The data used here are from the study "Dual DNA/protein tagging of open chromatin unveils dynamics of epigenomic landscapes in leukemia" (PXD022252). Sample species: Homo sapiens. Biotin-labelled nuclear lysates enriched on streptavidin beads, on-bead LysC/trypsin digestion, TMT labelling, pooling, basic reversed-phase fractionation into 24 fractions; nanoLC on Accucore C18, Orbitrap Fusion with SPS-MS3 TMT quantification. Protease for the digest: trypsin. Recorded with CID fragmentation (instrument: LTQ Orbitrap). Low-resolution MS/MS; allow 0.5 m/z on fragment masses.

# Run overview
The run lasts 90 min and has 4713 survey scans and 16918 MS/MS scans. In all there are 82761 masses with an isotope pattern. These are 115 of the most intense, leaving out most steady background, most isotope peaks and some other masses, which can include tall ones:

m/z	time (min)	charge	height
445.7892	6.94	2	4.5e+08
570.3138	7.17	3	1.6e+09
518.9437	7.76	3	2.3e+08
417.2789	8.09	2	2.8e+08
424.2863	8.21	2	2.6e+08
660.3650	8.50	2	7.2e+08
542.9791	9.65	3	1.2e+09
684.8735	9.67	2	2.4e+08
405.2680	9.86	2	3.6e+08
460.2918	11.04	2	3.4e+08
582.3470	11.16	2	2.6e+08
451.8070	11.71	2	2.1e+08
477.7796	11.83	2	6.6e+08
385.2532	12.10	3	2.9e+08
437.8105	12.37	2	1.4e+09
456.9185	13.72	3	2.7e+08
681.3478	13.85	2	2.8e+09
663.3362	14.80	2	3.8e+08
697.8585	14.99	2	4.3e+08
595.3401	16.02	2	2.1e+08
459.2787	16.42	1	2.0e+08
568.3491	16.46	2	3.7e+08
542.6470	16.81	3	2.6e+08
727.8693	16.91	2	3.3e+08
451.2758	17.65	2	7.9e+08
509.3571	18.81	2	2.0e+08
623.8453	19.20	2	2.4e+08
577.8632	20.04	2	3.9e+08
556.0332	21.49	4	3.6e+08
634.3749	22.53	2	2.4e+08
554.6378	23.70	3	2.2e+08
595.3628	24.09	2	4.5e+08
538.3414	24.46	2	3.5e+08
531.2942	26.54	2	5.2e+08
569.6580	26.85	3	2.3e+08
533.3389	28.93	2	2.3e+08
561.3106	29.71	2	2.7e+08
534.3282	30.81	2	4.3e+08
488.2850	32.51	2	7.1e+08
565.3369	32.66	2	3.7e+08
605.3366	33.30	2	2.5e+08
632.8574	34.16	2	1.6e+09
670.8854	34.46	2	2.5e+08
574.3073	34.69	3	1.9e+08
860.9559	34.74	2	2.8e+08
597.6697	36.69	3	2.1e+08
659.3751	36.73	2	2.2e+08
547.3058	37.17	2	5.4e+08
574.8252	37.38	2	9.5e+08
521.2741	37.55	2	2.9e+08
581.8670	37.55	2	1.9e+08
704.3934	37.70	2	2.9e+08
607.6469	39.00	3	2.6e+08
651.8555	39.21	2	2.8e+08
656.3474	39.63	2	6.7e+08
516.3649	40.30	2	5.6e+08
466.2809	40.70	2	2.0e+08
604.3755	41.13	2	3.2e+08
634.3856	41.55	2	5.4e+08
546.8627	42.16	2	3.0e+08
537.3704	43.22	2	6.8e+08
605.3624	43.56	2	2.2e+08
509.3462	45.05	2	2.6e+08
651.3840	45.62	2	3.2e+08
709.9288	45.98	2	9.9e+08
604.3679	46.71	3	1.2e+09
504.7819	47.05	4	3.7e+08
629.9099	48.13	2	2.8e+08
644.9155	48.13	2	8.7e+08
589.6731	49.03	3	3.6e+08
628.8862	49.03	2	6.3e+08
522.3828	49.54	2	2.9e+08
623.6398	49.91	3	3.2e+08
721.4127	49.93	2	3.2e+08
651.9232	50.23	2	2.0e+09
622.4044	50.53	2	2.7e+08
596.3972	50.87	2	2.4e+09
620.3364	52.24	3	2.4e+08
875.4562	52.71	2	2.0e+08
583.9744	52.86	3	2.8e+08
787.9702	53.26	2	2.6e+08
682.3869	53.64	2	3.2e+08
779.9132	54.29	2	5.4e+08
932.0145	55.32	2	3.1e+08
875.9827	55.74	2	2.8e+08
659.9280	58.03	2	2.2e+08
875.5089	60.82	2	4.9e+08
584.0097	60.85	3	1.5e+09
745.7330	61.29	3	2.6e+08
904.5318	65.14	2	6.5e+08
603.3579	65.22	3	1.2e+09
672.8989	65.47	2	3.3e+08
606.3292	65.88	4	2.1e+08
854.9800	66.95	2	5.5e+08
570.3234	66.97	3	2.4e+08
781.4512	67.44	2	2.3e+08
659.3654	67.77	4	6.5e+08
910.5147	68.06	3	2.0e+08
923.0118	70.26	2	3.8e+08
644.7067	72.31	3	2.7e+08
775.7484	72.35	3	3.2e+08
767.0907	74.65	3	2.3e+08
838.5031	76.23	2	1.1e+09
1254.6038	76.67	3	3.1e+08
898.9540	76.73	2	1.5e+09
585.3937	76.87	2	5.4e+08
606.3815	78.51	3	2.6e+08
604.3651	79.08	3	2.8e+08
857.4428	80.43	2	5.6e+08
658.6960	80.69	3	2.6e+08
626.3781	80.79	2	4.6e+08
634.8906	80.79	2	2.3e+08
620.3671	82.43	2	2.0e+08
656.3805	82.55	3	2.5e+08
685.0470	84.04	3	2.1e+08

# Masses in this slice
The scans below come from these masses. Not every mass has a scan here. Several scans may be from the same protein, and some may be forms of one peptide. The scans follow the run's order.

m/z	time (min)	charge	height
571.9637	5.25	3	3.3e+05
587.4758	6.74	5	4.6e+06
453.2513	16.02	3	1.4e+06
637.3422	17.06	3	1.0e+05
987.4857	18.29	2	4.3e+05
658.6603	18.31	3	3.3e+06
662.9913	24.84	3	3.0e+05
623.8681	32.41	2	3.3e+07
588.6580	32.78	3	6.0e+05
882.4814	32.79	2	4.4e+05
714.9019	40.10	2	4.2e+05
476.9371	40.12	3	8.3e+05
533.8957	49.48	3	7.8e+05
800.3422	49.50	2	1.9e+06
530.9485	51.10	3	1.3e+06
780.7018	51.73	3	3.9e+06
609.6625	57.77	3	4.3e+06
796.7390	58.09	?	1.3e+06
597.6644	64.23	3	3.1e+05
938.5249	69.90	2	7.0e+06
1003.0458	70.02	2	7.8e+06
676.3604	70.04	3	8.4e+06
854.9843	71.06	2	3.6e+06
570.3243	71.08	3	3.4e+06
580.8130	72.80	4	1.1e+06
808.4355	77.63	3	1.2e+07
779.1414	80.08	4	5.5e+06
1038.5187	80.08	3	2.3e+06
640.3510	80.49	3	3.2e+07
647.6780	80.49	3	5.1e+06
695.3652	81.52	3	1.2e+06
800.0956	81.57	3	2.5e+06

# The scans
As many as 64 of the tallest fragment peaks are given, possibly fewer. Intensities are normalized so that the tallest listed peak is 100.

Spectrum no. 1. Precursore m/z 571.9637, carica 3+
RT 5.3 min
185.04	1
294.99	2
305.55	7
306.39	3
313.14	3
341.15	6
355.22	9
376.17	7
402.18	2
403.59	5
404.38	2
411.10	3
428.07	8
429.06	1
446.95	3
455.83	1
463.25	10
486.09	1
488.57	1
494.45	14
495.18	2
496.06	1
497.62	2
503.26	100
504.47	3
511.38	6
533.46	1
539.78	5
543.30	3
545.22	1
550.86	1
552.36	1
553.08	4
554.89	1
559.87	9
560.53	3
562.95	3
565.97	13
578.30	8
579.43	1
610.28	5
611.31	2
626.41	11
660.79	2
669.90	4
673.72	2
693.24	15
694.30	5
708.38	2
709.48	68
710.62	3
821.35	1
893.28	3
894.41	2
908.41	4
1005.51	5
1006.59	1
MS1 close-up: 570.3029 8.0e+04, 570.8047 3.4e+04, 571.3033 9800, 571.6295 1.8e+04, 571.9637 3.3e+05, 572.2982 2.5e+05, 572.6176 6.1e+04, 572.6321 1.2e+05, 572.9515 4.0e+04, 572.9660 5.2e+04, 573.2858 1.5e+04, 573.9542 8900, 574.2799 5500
Proposed sequence: [TMT6plex]-HQDVPSQDDSK[TMT6plex]
Certainty: firm
What each peak is: b3^2 = 305.55 | b4^2 = 355.22 | y1 = 376.17 | b5^2 = 403.59 | y5^2 = 411.10 | y2 = 463.25 | y7-H2O^2 = 494.45 | y7^2 = 503.26 | b7^2 = 511.38 | b8-H2O^2 = 559.87 | parent-H2O^3 = 565.97 | y3 = 578.30 | y3 isotope = 579.43 | b9^2 = 626.41 | b10^2 = 669.90 | y4 = 693.24 | y4 isotope = 694.30 | b4 = 709.48 | b4 isotope = 710.62 | y5 = 821.35 | y6 = 908.41 | y7 = 1005.51 | y7 isotope = 1006.59

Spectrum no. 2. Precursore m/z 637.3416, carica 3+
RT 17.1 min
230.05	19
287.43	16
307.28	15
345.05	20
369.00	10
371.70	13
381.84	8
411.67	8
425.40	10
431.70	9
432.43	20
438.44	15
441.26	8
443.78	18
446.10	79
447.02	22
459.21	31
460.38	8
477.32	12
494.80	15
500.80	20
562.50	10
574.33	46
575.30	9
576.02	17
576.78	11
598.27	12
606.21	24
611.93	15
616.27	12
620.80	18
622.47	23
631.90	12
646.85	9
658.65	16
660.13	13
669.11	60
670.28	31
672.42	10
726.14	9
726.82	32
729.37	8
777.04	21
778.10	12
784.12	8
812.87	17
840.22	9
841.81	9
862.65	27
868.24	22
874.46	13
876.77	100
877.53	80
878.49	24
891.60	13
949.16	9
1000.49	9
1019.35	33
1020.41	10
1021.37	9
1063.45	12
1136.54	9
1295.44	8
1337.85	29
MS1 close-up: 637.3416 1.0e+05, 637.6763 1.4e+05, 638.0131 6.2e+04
Proposed sequence: [TMT6plex]-GGN[Deamidated]RFEPYANPTK[TMT6plex]
Certainty: good
What each peak is: b5^2 = 381.84 | b3-H2O = 441.26 | b6^2 = 446.10 | b3 = 459.21 | b3 isotope = 460.38 | y2 = 477.32 | b7^2 = 494.80 | y3 = 574.33 | y3 isotope = 575.30 | b4-NH3 = 598.27 | b9^2 = 611.93 | b10^2 = 669.11 | y10^2 = 726.82 | y11^2 = 784.12 | y12^2 = 812.87 | b6 = 891.60 | y7 = 1019.35 | y7 isotope = 1020.41 | y9 = 1295.44

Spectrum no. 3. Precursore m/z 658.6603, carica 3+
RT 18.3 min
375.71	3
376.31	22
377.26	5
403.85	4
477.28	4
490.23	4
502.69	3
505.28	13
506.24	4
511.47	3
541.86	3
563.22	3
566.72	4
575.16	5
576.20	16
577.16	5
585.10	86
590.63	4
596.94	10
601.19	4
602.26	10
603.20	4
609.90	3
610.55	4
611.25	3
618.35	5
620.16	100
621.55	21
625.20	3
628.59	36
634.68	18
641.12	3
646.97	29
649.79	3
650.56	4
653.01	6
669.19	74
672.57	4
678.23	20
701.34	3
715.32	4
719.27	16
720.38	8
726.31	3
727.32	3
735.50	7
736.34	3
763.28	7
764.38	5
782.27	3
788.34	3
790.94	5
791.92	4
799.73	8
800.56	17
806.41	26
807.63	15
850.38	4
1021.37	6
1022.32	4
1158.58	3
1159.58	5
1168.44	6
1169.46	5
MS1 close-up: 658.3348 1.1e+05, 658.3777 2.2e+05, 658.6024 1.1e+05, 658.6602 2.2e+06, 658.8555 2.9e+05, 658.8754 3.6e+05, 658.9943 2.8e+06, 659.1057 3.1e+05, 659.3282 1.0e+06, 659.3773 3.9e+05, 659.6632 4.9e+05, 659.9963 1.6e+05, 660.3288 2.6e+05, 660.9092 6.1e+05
Proposed sequence: [TMT6plex]-DETSTSGNFSVDEK[TMT6plex]
Certainty: firm
What each peak is: y1 = 376.31 | y1 isotope = 377.26 | y2 = 505.28 | y2 isotope = 506.24 | b3 = 575.16 | b9-H2O^2 or b9-NH3^2 = 576.20 | b9^2 = 585.10 | y3-H2O = 602.26 | y3 = 620.16 | b10^2 = 628.59 | b11-H2O^2 = 669.19 | b11^2 = 678.23 | y4-H2O = 701.34 | y4 = 719.27 | y4 isotope = 720.38 | b5 = 763.28 | y5-H2O = 788.34 | b13^2 = 799.73 | y5 = 806.41 | b6 = 850.38 | b8 = 1021.37 | b8 isotope = 1022.32 | b9 = 1168.44 | b9 isotope = 1169.46

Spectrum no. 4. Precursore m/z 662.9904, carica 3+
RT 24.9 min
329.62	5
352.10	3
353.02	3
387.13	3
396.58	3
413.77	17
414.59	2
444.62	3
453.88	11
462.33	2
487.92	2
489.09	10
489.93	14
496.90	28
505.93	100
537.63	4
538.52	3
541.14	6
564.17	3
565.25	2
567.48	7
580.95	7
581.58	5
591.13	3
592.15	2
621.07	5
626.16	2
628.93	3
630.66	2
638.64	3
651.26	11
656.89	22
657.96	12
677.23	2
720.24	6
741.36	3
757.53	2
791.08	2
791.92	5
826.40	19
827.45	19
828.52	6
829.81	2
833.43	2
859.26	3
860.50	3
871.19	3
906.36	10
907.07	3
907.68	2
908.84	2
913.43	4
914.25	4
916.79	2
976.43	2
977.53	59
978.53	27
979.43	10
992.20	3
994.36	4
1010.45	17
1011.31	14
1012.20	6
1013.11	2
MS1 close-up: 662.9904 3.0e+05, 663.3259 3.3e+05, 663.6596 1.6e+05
Proposed sequence: [TMT6plex]-METEADAPSPAPSLGER
Certainty: firm
What each peak is: y8^2 = 413.77 | b6^2 = 453.88 | y10-H2O^2 = 496.90 | y10^2 = 505.93 | b4 = 720.24 | y8 = 826.40 | b6 = 906.36 | y9 = 913.43 | b7 = 977.53 | b7 isotope = 978.53 | y10 = 1010.45

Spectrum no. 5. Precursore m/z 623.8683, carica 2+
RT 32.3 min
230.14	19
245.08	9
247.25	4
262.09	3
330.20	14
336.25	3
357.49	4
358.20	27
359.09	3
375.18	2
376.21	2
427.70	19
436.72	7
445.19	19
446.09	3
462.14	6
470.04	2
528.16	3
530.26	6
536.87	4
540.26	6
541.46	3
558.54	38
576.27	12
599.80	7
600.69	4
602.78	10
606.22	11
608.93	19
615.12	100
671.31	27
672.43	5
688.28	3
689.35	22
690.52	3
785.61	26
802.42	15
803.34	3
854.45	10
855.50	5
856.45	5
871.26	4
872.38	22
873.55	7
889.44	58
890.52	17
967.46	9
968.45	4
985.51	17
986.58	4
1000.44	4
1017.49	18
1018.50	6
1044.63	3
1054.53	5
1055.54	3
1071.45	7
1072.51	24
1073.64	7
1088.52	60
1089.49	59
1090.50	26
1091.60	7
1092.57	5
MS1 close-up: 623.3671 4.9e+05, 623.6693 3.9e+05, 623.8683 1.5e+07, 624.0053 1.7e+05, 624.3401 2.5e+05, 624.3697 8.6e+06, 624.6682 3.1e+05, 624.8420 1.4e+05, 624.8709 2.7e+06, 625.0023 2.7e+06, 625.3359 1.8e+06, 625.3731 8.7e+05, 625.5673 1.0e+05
Proposed sequence: [TMT6plex]-QSILNSLSR
Certainty: firm
What each peak is: y2-NH3 = 245.08 | y2 = 262.09 | a1 = 330.20 | b1 = 358.20 | b1 isotope = 359.09 | y3 = 375.18 | b2 = 445.19 | b2 isotope = 446.09 | y4 = 462.14 | a3 = 530.26 | b3-H2O = 540.26 | y5 = 576.27 | parent-H2O^2 = 615.12 | b4 or y6-H2O = 671.31 | y6 = 689.35 | y6 isotope = 690.52 | y7 = 802.42 | y7 isotope = 803.34 | b6-H2O = 854.45 | b6 or y8-NH3 = 872.38 | y8 = 889.44 | y8 isotope = 890.52 | b7-H2O = 967.46 | b7 = 985.51 | b7 isotope = 986.58 | b8-H2O = 1054.53 | b8 = 1072.51 | b8 isotope = 1073.64

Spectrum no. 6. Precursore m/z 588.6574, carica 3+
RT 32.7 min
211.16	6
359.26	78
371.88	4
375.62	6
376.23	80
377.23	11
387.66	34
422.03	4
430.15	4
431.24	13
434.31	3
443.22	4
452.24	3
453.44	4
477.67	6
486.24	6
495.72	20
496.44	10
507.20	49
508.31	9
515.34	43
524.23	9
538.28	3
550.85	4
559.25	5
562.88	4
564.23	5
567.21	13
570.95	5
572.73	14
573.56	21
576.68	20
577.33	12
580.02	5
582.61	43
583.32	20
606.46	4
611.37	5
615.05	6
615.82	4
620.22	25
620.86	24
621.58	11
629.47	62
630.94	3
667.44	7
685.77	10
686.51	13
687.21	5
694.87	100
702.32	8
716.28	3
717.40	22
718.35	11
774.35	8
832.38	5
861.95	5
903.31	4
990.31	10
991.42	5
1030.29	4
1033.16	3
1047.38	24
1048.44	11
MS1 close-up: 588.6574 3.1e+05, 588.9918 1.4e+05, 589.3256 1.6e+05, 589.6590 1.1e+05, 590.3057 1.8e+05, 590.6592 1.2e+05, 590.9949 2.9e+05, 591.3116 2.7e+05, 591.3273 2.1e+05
Proposed sequence: [TMT6plex]-TLEESNSGPLMK[TMT6plex]
Certainty: firm
What each peak is: y4^2 or y1-NH3 = 359.26 | y1 = 376.23 | y1 isotope = 377.23 | y5^2 = 387.66 | y6^2 = 431.24 | b6-H2O^2 = 443.22 | b6^2 = 452.24 | b7^2 = 495.72 | y2 = 507.20 | y2 isotope = 508.31 | b8-H2O^2 = 515.34 | b8^2 = 524.23 | b9^2 = 572.73 | parent-H2O^3 = 582.61 | y3 = 620.22 | b10^2 = 629.47 | b11-H2O^2 = 685.77 | b11^2 = 694.87 | b4 = 702.32 | y4 or y11^2 = 717.40 | y5 = 774.35 | b6 = 903.31 | b7 = 990.31 | b7 isotope = 991.42 | b8 = 1047.38 | b8 isotope = 1048.44

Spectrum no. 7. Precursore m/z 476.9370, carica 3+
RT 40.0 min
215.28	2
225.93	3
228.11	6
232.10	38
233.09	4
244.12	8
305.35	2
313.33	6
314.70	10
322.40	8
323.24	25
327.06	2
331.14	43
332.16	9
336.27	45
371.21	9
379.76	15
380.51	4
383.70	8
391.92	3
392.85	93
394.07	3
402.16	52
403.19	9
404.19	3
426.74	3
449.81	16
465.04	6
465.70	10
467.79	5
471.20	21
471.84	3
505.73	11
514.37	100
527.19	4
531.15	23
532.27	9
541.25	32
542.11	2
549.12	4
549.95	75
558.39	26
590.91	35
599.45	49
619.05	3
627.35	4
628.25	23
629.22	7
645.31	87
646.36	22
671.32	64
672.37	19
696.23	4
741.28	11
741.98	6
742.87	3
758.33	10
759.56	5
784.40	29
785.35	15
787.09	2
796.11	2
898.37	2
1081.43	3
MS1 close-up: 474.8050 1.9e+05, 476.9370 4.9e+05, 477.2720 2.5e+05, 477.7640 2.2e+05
Proposed sequence: [TMT6plex]-AQELLNEAVGR
Certainty: firm
What each peak is: y2 = 232.10 | y6^2 = 323.24 | y3 = 331.14 | b4^2 = 336.27 | y7^2 = 379.76 | b5-H2O^2 = 383.70 | b5^2 = 392.85 | y4 = 402.16 | y4 isotope = 403.19 | b6^2 = 449.81 | parent-H2O^3 = 471.20 | b7-H2O^2 or b7-NH3^2 = 505.73 | b7^2 = 514.37 | y5 = 531.15 | y5 isotope = 532.27 | b3-NH3 or b8-H2O^2 = 541.25 | b8^2 = 549.95 | b9^2 = 599.45 | y6-NH3 or b10^2 = 628.25 | y6 = 645.31 | y6 isotope = 646.36 | b4 = 671.32 | b4 isotope = 672.37 | y7-NH3 = 741.28 | y7 = 758.33 | b5 = 784.40 | b5 isotope = 785.35 | b6 = 898.37

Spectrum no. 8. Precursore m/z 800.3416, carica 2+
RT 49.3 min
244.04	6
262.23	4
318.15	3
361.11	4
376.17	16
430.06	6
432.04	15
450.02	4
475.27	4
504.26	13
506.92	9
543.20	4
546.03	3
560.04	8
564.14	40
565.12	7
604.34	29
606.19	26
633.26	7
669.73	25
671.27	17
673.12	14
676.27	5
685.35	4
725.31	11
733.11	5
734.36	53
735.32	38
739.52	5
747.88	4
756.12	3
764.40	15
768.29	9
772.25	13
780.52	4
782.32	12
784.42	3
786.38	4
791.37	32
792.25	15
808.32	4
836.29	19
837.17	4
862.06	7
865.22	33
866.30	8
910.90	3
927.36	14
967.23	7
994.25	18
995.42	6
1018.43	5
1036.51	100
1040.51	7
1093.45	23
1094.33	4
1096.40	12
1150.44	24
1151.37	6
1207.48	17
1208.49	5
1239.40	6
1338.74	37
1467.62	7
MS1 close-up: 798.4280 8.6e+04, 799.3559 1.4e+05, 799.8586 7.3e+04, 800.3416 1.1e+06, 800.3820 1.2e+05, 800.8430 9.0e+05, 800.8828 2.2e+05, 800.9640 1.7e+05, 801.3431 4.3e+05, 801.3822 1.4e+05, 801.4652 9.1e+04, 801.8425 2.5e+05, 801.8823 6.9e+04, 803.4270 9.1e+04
Proposed sequence: [TMT6plex]-MGGMEGPFGGGMEN
Certainty: firm
What each peak is: y2-H2O = 244.04 | y2 = 262.23 | b1 = 361.11 | y4-H2O = 432.04 | y4 = 450.02 | b3 = 475.27 | y5 = 506.92 | y6-H2O = 546.03 | y6 = 564.14 | y6 isotope = 565.12 | b4 = 606.19 | a6 = 764.40 | parent-H2O^2 = 791.37 | b6 = 792.25 | y8 = 808.32 | y9 = 865.22 | y9 isotope = 866.30 | y10 = 994.25 | y10 isotope = 995.42 | b8-H2O = 1018.43 | b8 = 1036.51 | b9 = 1093.45 | b9 isotope = 1094.33 | b10 = 1150.44 | b10 isotope = 1151.37 | b11 = 1207.48 | b11 isotope = 1208.49 | y13 = 1239.40 | b13 = 1467.62

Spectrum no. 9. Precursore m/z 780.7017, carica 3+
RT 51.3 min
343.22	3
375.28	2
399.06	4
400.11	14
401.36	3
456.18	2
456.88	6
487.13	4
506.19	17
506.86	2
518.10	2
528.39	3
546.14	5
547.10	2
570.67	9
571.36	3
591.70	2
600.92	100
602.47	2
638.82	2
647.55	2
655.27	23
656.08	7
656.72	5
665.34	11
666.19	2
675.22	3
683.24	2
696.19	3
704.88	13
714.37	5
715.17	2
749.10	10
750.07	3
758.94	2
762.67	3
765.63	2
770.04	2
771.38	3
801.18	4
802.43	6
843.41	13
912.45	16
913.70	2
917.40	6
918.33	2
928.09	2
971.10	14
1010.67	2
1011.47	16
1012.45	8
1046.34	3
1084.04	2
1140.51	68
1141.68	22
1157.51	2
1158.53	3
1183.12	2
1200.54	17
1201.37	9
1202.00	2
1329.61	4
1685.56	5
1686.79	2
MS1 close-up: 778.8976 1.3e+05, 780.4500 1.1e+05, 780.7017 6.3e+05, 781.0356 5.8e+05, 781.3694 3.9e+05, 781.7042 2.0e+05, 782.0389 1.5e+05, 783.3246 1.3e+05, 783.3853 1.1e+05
Proposed sequence: [TMT6plex]-DFQEYVEPGEDFPASPQR
Certainty: firm
What each peak is: y3 = 400.11 | y4 = 487.13 | b6^2 = 506.19 | b7^2 = 570.67 | y11-H2O^2 = 591.70 | y11^2 = 600.92 | y6 = 655.27 | y6 isotope = 656.08 | y12^2 = 665.34 | y7 = 802.43 | b12^2 = 843.41 | b5 = 912.45 | y8 = 917.40 | y8 isotope = 918.33 | b15^2 = 971.10 | b6 = 1011.47 | b6 isotope = 1012.45 | y9 = 1046.34 | b7 = 1140.51 | b7 isotope = 1141.68 | y11 = 1200.54 | y11 isotope = 1201.37 | y12 = 1329.61

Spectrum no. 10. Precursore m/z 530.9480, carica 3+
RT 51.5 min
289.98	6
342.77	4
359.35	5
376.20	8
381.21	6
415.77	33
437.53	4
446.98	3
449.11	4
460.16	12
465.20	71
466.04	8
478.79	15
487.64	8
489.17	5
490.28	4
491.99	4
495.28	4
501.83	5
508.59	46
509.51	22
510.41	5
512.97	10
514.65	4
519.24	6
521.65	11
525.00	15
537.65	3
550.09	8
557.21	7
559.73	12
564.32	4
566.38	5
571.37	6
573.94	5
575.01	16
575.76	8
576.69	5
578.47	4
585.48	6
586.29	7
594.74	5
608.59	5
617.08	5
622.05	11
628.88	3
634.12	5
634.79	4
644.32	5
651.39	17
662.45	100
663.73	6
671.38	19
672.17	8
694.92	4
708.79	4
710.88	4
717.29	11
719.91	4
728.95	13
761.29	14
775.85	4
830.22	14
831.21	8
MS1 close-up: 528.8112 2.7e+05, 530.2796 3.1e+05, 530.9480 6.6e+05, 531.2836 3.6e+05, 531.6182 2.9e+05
Proposed sequence: [TMT6plex]-EMVGALVSDGLDR
Certainty: firm
What each peak is: y2 = 289.98 | b6^2 = 415.77 | y4 = 460.16 | b7^2 = 465.20 | b8^2 = 508.59 | parent-H2O^3 = 525.00 | y5 = 575.01 | b11^2 = 651.39 | y6 = 662.45 | b5 = 717.29 | y7 = 761.29 | b6 = 830.22 | b6 isotope = 831.21

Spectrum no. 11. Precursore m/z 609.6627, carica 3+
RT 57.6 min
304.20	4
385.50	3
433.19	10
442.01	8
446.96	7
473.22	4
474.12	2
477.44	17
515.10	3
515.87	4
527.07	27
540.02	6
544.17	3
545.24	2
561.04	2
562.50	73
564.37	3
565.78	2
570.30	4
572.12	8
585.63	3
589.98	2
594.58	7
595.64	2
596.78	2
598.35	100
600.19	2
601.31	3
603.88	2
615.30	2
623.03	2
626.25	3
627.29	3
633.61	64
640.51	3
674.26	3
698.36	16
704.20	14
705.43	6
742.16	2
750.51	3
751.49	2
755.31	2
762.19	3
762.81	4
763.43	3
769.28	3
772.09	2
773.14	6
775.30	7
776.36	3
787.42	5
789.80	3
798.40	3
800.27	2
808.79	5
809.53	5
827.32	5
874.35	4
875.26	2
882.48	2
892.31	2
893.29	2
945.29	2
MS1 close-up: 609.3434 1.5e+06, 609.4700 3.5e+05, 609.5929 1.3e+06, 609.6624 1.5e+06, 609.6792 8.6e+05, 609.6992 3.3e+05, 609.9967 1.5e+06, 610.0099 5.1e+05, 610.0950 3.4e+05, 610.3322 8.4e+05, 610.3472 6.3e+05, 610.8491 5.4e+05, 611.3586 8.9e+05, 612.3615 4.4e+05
Proposed sequence: [TMT6plex]-PSAAAAAIAVAAAEEER
Certainty: firm
What each peak is: y2 = 304.20 | y3 = 433.19 | b8^2 = 442.01 | y9^2 = 473.22 | b9^2 = 477.44 | b10^2 = 527.07 | b11^2 = 562.50 | b12^2 = 598.35 | b13^2 = 633.61 | b6 = 698.36 | y6 = 704.20 | b7 = 769.28 | y7 = 775.30 | y7 isotope = 776.36 | y8 = 874.35 | y8 isotope = 875.26 | b8 = 882.48

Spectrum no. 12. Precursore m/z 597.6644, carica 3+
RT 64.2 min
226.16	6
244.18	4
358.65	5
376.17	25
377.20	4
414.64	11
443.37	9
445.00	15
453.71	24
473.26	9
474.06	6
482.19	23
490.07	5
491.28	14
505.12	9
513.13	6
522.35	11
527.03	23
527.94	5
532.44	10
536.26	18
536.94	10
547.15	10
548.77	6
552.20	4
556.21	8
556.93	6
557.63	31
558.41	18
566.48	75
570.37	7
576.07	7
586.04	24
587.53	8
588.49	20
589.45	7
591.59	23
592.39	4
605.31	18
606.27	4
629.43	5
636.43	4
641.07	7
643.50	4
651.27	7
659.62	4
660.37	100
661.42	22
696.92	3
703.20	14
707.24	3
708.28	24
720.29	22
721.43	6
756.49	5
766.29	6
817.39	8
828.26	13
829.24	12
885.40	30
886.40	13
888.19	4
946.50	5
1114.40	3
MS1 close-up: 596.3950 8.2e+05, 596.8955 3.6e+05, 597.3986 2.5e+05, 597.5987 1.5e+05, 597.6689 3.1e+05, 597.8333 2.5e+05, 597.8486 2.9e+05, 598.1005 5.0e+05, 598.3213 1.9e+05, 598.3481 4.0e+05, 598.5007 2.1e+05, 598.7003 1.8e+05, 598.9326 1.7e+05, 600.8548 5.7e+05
Proposed sequence: [TMT6plex]-AVFIPAGWDNDK[TMT6plex]
Certainty: firm
What each peak is: y1 = 376.17 | y1 isotope = 377.20 | b6^2 = 414.64 | b7^2 = 443.37 | y5^2 = 453.71 | y2-H2O or y6-H2O^2 = 473.26 | y6^2 = 482.19 | y2 = 491.28 | b8^2 = 536.26 | b3 = 547.15 | y8^2 = 566.48 | parent-H2O^3 = 591.59 | y3 = 605.31 | y3 isotope = 606.27 | b4 = 660.37 | b4 isotope = 661.42 | y4-NH3 = 703.20 | b11^2 = 708.28 | y4 = 720.29 | y4 isotope = 721.43 | b7 = 885.40 | b7 isotope = 886.40

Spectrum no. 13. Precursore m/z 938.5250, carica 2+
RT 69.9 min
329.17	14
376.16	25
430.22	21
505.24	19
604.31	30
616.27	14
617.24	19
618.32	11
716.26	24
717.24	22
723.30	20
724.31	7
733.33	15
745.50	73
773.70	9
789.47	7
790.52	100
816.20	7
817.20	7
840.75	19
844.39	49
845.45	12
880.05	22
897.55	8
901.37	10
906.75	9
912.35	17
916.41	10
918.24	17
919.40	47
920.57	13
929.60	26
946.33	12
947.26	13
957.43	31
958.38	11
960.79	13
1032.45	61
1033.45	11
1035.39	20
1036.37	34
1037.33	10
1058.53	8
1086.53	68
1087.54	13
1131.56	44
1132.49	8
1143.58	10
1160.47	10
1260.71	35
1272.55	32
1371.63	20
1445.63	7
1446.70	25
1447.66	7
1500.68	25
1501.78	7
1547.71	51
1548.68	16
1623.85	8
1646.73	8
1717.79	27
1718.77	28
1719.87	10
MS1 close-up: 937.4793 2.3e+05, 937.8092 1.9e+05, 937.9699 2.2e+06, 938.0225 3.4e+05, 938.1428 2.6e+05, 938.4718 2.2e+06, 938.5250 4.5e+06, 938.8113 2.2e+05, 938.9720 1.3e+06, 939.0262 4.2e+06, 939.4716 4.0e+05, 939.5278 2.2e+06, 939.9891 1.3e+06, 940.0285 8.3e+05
Proposed sequence: [TMT6plex]-VTWEVLEGEVEK[TMT6plex]
Certainty: firm
What each peak is: b1 = 329.17 | y1 = 376.16 | b2 = 430.22 | y2 = 505.24 | y3 = 604.31 | b3 = 616.27 | y4-NH3 = 716.26 | y4 = 733.33 | b4 = 745.50 | y5 = 790.52 | b5 = 844.39 | b5 isotope = 845.45 | y6-H2O = 901.37 | y6 = 919.40 | y6 isotope = 920.57 | parent-H2O^2 = 929.60 | b6 = 957.43 | b6 isotope = 958.38 | y7 = 1032.45 | y7 isotope = 1033.45 | a7 = 1058.53 | b7 = 1086.53 | b7 isotope = 1087.54 | y8 = 1131.56 | y8 isotope = 1132.49 | b8 = 1143.58 | y9 = 1260.71 | b9 = 1272.55 | b10 = 1371.63 | y10 = 1446.70 | y10 isotope = 1447.66 | b11 = 1500.68 | b11 isotope = 1501.78 | y11 = 1547.71 | y11 isotope = 1548.68

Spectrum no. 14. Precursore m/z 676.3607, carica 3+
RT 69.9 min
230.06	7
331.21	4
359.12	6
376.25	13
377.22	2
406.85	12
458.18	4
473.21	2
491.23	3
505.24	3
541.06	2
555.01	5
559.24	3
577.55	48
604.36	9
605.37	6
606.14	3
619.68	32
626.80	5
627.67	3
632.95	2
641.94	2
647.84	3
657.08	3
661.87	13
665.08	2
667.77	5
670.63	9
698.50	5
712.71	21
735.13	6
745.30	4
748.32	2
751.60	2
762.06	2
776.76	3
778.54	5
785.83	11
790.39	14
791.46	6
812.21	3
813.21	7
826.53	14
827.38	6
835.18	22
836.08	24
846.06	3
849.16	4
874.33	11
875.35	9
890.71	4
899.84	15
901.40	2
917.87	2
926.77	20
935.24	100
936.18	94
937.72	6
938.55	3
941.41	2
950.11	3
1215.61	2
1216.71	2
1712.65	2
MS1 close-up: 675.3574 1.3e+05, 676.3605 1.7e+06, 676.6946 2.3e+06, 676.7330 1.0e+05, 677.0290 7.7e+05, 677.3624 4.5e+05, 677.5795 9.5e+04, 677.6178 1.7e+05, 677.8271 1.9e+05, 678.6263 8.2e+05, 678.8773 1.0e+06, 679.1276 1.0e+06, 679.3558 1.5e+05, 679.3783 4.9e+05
Proposed sequence: no peptide assigned

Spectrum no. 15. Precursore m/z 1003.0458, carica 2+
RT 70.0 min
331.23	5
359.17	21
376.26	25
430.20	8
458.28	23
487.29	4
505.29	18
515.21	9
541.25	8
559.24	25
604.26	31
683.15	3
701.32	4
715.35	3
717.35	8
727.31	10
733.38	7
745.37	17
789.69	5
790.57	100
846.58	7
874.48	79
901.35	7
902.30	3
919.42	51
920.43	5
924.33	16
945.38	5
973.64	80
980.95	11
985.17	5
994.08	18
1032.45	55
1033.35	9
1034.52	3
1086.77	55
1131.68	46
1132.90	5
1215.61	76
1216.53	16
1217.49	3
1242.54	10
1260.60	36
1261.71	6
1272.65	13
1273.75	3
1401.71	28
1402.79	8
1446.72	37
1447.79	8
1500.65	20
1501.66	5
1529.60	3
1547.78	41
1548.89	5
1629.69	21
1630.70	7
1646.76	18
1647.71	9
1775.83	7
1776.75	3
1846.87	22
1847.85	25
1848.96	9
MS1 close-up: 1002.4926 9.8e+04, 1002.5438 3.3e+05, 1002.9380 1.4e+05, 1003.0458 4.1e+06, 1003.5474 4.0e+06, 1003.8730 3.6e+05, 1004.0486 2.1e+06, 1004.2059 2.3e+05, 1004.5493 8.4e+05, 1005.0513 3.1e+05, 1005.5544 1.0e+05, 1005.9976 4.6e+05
Against scan 13, the neutral mass is about 129.04 Da heavier. Shared peaks include that scan's y4, y5, y6, y7, y8, y9, y10 and y11. Moved by the same mass: that scan's b1 to 458.28 (b2 here), b2 to 559.24 (b3 here), b3 to 745.37 (b4 here), b4 to 874.48 (b5 here), b5 to 973.64 (b6 here).
Proposed sequence: [TMT6plex]-EVTWEVLEGEVEK[TMT6plex]
Certainty: firm
What each peak is: a1 = 331.23 | b1 = 359.17 | y1 = 376.26 | a2 = 430.20 | b2 = 458.28 | y2-H2O = 487.29 | y2 = 505.29 | b3-H2O = 541.25 | b3 = 559.24 | y3 = 604.26 | y4-H2O = 715.35 | a4 = 717.35 | b4-H2O = 727.31 | y4 = 733.38 | b4 = 745.37 | y5 = 790.57 | b5 = 874.48 | y6-H2O = 901.35 | y6-H2O isotope = 902.30 | y6 = 919.42 | y6 isotope = 920.43 | b6 = 973.64 | parent-H2O^2 = 994.08 | y7 = 1032.45 | y7 isotope = 1033.35 | y8 = 1131.68 | b8 = 1215.61 | b8 isotope = 1216.53 | y9-H2O = 1242.54 | y9 = 1260.60 | y9 isotope = 1261.71 | b9 = 1272.65 | b9 isotope = 1273.75 | b10 = 1401.71 | b10 isotope = 1402.79 | y10 = 1446.72 | y10 isotope = 1447.79 | b11 = 1500.65 | b11 isotope = 1501.66 | y11 = 1547.78 | y11 isotope = 1548.89 | b12 = 1629.69 | b12 isotope = 1630.70 | y12 = 1646.76 | y12 isotope = 1647.71

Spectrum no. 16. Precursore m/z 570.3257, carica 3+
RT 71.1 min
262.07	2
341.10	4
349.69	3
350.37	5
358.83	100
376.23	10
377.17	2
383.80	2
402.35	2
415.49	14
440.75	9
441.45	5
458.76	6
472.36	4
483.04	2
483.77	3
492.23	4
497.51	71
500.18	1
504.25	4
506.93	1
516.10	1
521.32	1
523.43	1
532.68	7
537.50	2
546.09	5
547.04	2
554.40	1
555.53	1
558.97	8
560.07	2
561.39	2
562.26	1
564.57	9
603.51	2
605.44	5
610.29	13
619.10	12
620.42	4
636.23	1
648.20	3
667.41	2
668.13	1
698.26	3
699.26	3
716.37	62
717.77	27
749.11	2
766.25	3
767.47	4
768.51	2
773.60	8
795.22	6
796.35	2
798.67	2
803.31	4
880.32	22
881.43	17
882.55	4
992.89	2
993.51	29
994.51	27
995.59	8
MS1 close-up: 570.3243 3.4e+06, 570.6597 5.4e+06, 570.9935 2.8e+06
Proposed sequence: [TMT6plex]-EFLFNLPDQK[TMT6plex]
Certainty: firm
What each peak is: y4^2 or b1 = 358.83 | y1 = 376.23 | y1 isotope = 377.17 | y5^2 = 415.49 | b5^2 = 440.75 | y6^2 = 472.36 | b6^2 = 497.51 | y2 = 504.25 | parent-H2O^3 = 564.57 | y3 or b3 = 619.10 | y4-H2O = 698.26 | y4 = 716.37 | b4 = 766.25 | b5 = 880.32 | b6 = 993.51

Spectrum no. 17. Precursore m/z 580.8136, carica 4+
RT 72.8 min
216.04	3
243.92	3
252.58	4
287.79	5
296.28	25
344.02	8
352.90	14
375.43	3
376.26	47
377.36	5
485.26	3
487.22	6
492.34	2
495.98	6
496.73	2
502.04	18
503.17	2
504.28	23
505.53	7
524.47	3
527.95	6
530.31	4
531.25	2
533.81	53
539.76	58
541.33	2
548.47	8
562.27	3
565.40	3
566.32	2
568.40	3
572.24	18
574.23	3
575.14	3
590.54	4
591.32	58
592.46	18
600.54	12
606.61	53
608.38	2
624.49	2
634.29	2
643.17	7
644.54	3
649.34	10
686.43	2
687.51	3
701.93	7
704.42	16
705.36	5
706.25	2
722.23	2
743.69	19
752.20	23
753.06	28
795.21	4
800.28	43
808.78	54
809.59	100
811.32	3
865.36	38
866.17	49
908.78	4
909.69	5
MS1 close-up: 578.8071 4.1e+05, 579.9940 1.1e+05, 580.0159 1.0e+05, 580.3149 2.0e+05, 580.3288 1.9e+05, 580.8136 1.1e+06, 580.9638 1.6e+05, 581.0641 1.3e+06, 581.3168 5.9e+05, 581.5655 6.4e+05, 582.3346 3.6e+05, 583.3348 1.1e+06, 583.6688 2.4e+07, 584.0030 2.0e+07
Proposed sequence: [TMT6plex]-VYDDAHNMLNTLISQK[TMT6plex]
Certainty: firm
What each peak is: y3^2 = 296.28 | y4^2 = 352.90 | y1 = 376.26 | y1 isotope = 377.36 | b2 = 492.34 | y2 = 504.28 | y12^3 = 533.81 | y13^3 = 572.24 | y3 = 591.32 | y3 isotope = 592.46 | y4-H2O = 686.43 | b10^2 = 701.93 | y4 = 704.42 | y4 isotope = 705.36 | b4 = 722.23 | b11-H2O^2 or b11-NH3^2 = 743.69 | b11^2 = 752.20 | y12^2 = 800.28 | b12^2 = 808.78 | b13^2 = 865.36

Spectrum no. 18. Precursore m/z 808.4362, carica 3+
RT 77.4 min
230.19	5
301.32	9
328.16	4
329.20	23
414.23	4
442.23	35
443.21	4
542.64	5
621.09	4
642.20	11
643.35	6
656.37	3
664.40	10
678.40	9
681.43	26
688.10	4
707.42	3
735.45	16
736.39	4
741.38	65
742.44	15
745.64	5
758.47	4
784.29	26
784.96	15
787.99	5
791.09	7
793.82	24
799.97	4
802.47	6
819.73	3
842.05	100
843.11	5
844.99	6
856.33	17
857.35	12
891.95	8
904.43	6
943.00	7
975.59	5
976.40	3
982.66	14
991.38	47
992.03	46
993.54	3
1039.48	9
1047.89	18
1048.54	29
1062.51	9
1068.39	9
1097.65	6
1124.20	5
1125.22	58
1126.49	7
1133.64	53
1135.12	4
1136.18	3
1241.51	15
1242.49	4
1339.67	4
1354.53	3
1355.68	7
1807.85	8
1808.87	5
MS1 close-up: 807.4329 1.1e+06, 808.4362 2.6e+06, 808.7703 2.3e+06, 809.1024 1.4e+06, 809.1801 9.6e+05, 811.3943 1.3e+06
Proposed sequence: [TMT6plex]-VLPPVPTEGLTPDDVPALADR, carrying a sodium ion in place of a proton (+21.982 Da) at an undetermined site
Certainty: good
What each peak is: b1 = 329.20 | a2 = 414.23 | b2 = 442.23 | b2 isotope = 443.21 | y6 or y12^2 = 642.20 | b11^2 = 678.40 | a5 = 707.42 | b5 = 735.45 | b5 isotope = 736.39 | y7 = 741.38 | y7 isotope = 742.44 | y14^2 = 745.64 | b13^2 = 784.29 | parent-H2O^3 = 802.47 | b14^2 = 842.05 | y16^2 = 844.99 | y8 = 856.33 | y8 isotope = 857.35 | y18^2 = 943.00 | b17^2 = 975.59 | y19-H2O^2 = 982.66 | y19^2 = 991.38 | y20-NH3^2 or y20-H2O^2 = 1039.48 | y20^2 = 1047.89 | y10 = 1068.39 | b20^2 = 1125.22 | y13 = 1339.67 | b11 = 1355.68

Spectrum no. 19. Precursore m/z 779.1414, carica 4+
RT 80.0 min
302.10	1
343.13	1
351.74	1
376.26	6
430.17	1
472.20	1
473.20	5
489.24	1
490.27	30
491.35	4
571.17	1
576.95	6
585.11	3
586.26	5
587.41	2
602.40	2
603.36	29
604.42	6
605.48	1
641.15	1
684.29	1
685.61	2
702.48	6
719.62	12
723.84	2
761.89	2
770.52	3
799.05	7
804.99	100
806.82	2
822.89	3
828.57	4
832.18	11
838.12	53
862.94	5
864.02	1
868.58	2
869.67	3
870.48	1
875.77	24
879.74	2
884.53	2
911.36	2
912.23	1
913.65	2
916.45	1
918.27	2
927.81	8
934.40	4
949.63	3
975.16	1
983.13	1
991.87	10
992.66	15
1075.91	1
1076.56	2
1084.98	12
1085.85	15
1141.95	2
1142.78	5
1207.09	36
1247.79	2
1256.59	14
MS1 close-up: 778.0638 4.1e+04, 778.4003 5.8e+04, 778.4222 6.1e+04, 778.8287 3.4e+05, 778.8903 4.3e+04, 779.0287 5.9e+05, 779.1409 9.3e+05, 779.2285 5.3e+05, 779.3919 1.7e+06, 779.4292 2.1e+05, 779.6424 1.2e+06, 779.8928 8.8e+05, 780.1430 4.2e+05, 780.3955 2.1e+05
Proposed sequence: [TMT6plex]-SMDLSEYIIRGDDEEWNEVLNK[TMT6plex]
Certainty: firm
What each peak is: y1 = 376.26 | y2 = 490.27 | y2 isotope = 491.35 | y3-NH3 = 586.26 | y3-NH3 isotope = 587.41 | y3 = 603.36 | y3 isotope = 604.42 | y4 = 702.48 | b10^2 = 719.62 | b12^2 or b18^3 = 804.99 | b13^2 = 862.94 | b14^2 = 927.81 | b15^2 = 991.87 | b16^2 = 1084.98

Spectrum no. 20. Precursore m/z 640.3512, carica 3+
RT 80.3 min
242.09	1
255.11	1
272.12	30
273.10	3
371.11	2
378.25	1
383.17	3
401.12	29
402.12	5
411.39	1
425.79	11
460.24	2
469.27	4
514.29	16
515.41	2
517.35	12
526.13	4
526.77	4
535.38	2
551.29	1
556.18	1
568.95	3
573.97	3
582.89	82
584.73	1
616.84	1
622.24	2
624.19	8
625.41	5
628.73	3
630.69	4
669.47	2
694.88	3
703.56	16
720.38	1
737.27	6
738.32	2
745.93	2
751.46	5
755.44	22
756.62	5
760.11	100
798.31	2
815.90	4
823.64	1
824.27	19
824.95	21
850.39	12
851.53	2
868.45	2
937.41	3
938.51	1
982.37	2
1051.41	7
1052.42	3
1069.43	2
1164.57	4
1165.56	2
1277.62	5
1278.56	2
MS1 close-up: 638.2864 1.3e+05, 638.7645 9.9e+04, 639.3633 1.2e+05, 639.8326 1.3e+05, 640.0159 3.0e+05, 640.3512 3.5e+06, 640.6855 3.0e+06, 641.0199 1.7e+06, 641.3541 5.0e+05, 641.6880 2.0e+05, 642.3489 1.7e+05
Proposed sequence: [TMT6plex]-SSFADISNLLQIEPR
Certainty: firm
What each peak is: y2 = 272.12 | y3-H2O = 383.17 | y3 = 401.12 | y3 isotope = 402.12 | y7-H2O^2 or b6^2 = 425.79 | b7-H2O^2 = 460.24 | b7^2 = 469.27 | y4 = 514.29 | y4 isotope = 515.41 | b8-H2O^2 = 517.35 | y9^2 = 535.38 | b3 = 551.29 | b9-H2O^2 = 573.97 | b9^2 = 582.89 | b4 = 622.24 | y5-H2O = 624.19 | b11^2 = 703.56 | b5 = 737.27 | b5 isotope = 738.32 | y6 = 755.44 | y6 isotope = 756.62 | b12^2 = 760.11 | b13^2 = 824.27 | b6 = 850.39 | b6 isotope = 851.53 | y7 = 868.45 | b7 = 937.41 | b7 isotope = 938.51 | b8 = 1051.41 | b8 isotope = 1052.42 | b9 = 1164.57 | b9 isotope = 1165.56 | b10 = 1277.62 | b10 isotope = 1278.56

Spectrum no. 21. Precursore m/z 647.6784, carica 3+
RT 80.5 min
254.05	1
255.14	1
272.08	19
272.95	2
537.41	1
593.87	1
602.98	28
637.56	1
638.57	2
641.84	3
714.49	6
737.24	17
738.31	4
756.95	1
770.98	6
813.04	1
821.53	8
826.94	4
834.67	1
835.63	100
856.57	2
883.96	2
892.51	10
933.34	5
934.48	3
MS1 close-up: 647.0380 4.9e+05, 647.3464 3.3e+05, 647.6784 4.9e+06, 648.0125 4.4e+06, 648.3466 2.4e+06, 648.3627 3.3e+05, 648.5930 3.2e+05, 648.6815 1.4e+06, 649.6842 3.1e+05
Proposed sequence: [TMT6plex]-SSFADISNLLQIEPR and a sodium ion in place of a proton (+21.982 Da), position not fixed by the fragments
Certainty: tentative
What each peak is: y2 = 272.08 | b11^2 = 714.49 | y6-H2O = 737.24 | y6-H2O isotope = 738.31 | b12^2 = 770.98 | b13^2 = 835.63

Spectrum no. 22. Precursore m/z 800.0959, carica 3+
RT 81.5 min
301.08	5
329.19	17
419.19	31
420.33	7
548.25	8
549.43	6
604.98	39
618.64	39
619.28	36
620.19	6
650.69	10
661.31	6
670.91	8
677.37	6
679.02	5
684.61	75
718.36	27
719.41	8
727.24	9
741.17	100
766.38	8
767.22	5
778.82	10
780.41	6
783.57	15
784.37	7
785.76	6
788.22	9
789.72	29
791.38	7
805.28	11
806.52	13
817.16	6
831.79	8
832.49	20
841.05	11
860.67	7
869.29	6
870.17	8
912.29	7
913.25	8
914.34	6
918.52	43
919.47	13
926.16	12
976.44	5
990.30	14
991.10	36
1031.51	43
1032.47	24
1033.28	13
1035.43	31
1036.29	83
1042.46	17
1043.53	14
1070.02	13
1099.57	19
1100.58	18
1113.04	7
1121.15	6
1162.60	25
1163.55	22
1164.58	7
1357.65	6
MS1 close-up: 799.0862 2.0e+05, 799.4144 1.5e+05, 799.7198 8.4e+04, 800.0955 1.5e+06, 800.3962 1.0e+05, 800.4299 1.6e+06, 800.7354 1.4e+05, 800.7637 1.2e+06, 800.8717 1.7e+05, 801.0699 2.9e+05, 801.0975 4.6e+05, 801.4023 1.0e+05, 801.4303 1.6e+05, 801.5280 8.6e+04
Proposed sequence: [TMT6plex]-VPPATAFEGHMLLSGLEPFR
Certainty: firm
What each peak is: b1 = 329.19 | y3 = 419.19 | y3 isotope = 420.33 | y4 = 548.25 | b10^2 = 618.64 | y11^2 = 650.69 | y5 = 661.31 | b5-H2O = 677.37 | y12^2 = 679.02 | b11^2 = 684.61 | y6 = 718.36 | y6 isotope = 719.41 | b12^2 = 741.17 | b6 = 766.38 | b6 isotope = 767.22 | y7 = 805.28 | y14^2 = 817.16 | b14^2 = 841.05 | b15^2 = 869.29 | y8 = 918.52 | y8 isotope = 919.47 | b16^2 = 926.16 | b17^2 = 990.30 | y9 = 1031.51 | y9 isotope = 1032.47 | y19^2 = 1035.43 | b8 = 1042.46 | b8 isotope = 1043.53 | b9 = 1099.57 | b19^2 = 1113.04 | y10 = 1162.60 | y10 isotope = 1163.55

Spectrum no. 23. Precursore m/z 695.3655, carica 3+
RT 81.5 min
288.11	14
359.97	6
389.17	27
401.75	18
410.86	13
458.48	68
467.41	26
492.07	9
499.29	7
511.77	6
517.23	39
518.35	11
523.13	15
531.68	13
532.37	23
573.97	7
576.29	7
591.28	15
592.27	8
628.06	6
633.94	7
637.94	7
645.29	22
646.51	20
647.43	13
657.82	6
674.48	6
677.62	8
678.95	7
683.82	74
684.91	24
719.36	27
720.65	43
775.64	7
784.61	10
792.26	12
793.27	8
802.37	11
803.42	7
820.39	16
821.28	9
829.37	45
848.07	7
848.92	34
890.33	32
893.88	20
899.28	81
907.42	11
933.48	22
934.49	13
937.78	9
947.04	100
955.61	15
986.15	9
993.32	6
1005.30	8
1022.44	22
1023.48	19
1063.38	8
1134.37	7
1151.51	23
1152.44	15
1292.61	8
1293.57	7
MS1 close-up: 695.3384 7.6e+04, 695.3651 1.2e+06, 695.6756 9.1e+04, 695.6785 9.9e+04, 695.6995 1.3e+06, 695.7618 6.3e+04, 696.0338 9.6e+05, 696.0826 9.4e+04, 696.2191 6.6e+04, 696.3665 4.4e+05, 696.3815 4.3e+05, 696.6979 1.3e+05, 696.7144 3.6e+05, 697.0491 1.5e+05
Proposed sequence: [TMT6plex]-YVVQTLEDDFQQTLR
Certainty: firm
What each peak is: y2 = 288.11 | y3 = 389.17 | b5^2 = 410.86 | b6^2 = 467.41 | y4-H2O = 499.29 | y8^2 = 511.77 | y4 = 517.23 | y4 isotope = 518.35 | b7^2 = 531.68 | y9^2 = 576.29 | b3 = 591.28 | b3 isotope = 592.27 | b9-H2O^2 = 637.94 | y5 = 645.29 | y11-H2O^2 = 674.48 | y11^2 = 683.82 | b4 = 719.36 | b10^2 = 720.65 | b11^2 = 784.61 | y6 = 792.26 | y6 isotope = 793.27 | b5-H2O = 802.37 | b5 = 820.39 | b5 isotope = 821.28 | b12^2 = 848.92 | b13-H2O^2 or y7-NH3 = 890.33 | b13^2 = 899.28 | y7 = 907.42 | b6 = 933.48 | b6 isotope = 934.49 | b14^2 = 955.61 | y8-NH3 = 1005.30 | y8 = 1022.44 | y9-NH3 = 1134.37 | y9 = 1151.51 | y9 isotope = 1152.44 | b9 = 1292.61 | b9 isotope = 1293.57

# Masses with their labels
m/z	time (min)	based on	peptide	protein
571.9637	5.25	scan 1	[TMT6plex]-HQDVPSQDDSK[TMT6plex]	AASDHPPT
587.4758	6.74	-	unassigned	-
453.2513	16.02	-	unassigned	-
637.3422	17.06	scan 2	[TMT6plex]-GGN[Deamidated]RFEPYANPTK[TMT6plex]	HNRNPM
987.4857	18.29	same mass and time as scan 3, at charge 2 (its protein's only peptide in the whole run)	[TMT6plex]-DETSTSGNFSVDEK[TMT6plex]	GCFC2 (rests on one peptide)
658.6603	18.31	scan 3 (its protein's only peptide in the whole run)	[TMT6plex]-DETSTSGNFSVDEK[TMT6plex]	GCFC2 (rests on one peptide)
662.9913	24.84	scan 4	[TMT6plex]-METEADAPSPAPSLGER	CHD3
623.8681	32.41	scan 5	[TMT6plex]-QSILNSLSR	NAT10
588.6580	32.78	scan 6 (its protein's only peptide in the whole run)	[TMT6plex]-TLEESNSGPLMK[TMT6plex]	PPM1D (rests on one peptide)
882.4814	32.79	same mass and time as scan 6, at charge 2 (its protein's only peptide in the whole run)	[TMT6plex]-TLEESNSGPLMK[TMT6plex]	PPM1D (rests on one peptide)
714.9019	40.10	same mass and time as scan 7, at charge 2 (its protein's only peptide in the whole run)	[TMT6plex]-AQELLNEAVGR	ESPL1 (rests on one peptide)
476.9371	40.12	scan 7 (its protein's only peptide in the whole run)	[TMT6plex]-AQELLNEAVGR	ESPL1 (rests on one peptide)
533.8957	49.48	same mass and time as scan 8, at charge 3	[TMT6plex]-MGGMEGPFGGGMEN	HNRNPM
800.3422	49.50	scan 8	[TMT6plex]-MGGMEGPFGGGMEN	HNRNPM
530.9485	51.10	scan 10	[TMT6plex]-EMVGALVSDGLDR	CHD3
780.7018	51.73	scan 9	[TMT6plex]-DFQEYVEPGEDFPASPQR	DYNC1LI1
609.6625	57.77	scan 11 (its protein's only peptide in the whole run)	[TMT6plex]-PSAAAAAIAVAAAEEER	UTP18 (rests on one peptide)
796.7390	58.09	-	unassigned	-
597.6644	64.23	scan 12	[TMT6plex]-AVFIPAGWDNDK[TMT6plex]	DYNC1LI1
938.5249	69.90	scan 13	[TMT6plex]-VTWEVLEGEVEK[TMT6plex]	SSB
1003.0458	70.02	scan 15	[TMT6plex]-EVTWEVLEGEVEK[TMT6plex]	SSB
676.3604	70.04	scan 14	unassigned	-
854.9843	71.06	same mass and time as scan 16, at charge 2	[TMT6plex]-EFLFNLPDQK[TMT6plex]	ATAD2B
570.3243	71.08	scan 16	[TMT6plex]-EFLFNLPDQK[TMT6plex]	ATAD2B
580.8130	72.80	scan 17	[TMT6plex]-VYDDAHNMLNTLISQK[TMT6plex]	MTR
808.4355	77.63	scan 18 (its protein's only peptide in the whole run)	[TMT6plex]-VLPPVPTEGLTPDDVPALADR, carrying a sodium ion in place of a proton (+21.982 Da) at an undetermined site	AGPAT1 (rests on one peptide)
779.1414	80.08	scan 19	[TMT6plex]-SMDLSEYIIRGDDEEWNEVLNK[TMT6plex]	NAT10
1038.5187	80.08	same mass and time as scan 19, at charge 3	[TMT6plex]-SMDLSEYIIRGDDEEWNEVLNK[TMT6plex]	NAT10
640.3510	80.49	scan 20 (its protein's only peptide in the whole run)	[TMT6plex]-SSFADISNLLQIEPR	TOMM34 (rests on one peptide)
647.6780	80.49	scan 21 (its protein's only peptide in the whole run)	[TMT6plex]-SSFADISNLLQIEPR and a sodium ion in place of a proton (+21.982 Da), position not fixed by the fragments (only a guess)	TOMM34, if the peptide is right (rests on one peptide)
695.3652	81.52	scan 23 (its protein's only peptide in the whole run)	[TMT6plex]-YVVQTLEDDFQQTLR	SIMC1 (rests on one peptide)
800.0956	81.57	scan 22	[TMT6plex]-VPPATAFEGHMLLSGLEPFR	MTR

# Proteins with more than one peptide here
- Scans 2 and 8: 2 peptides of Heterogeneous nuclear ribonucleoprotein M (HNRNPM, P52272). These scans cover residues 57-69 and 346-359 of its 730 residues.
- Scans 4 and 10: 2 peptides of Chromodomain-helicase-DNA-binding protein 3 (CHD3, Q12873). These scans cover residues 1593-1609 and 1975-1987 of its 2000 residues.
- Scans 5 and 19: 2 peptides of RNA cytidine acetyltransferase (NAT10, Q9H0A0). These scans cover residues 588-596 and 957-978 of its 1025 residues.
- Scans 9 and 12: 2 peptides of Cytoplasmic dynein 1 light intermediate chain 1 (DYNC1LI1, Q9Y6G9). These scans cover residues 193-210 and 320-331 of its 523 residues.
- Scans 13 and 15: 2 peptides of Lupus La protein (SSB, P05455). These scans cover residues 300-312 of its 408 residues.
- Scans 17 and 22: 2 peptides of Methionine synthase (MTR, Q99707). These scans cover residues 345-364 and 1009-1024 of its 1265 residues.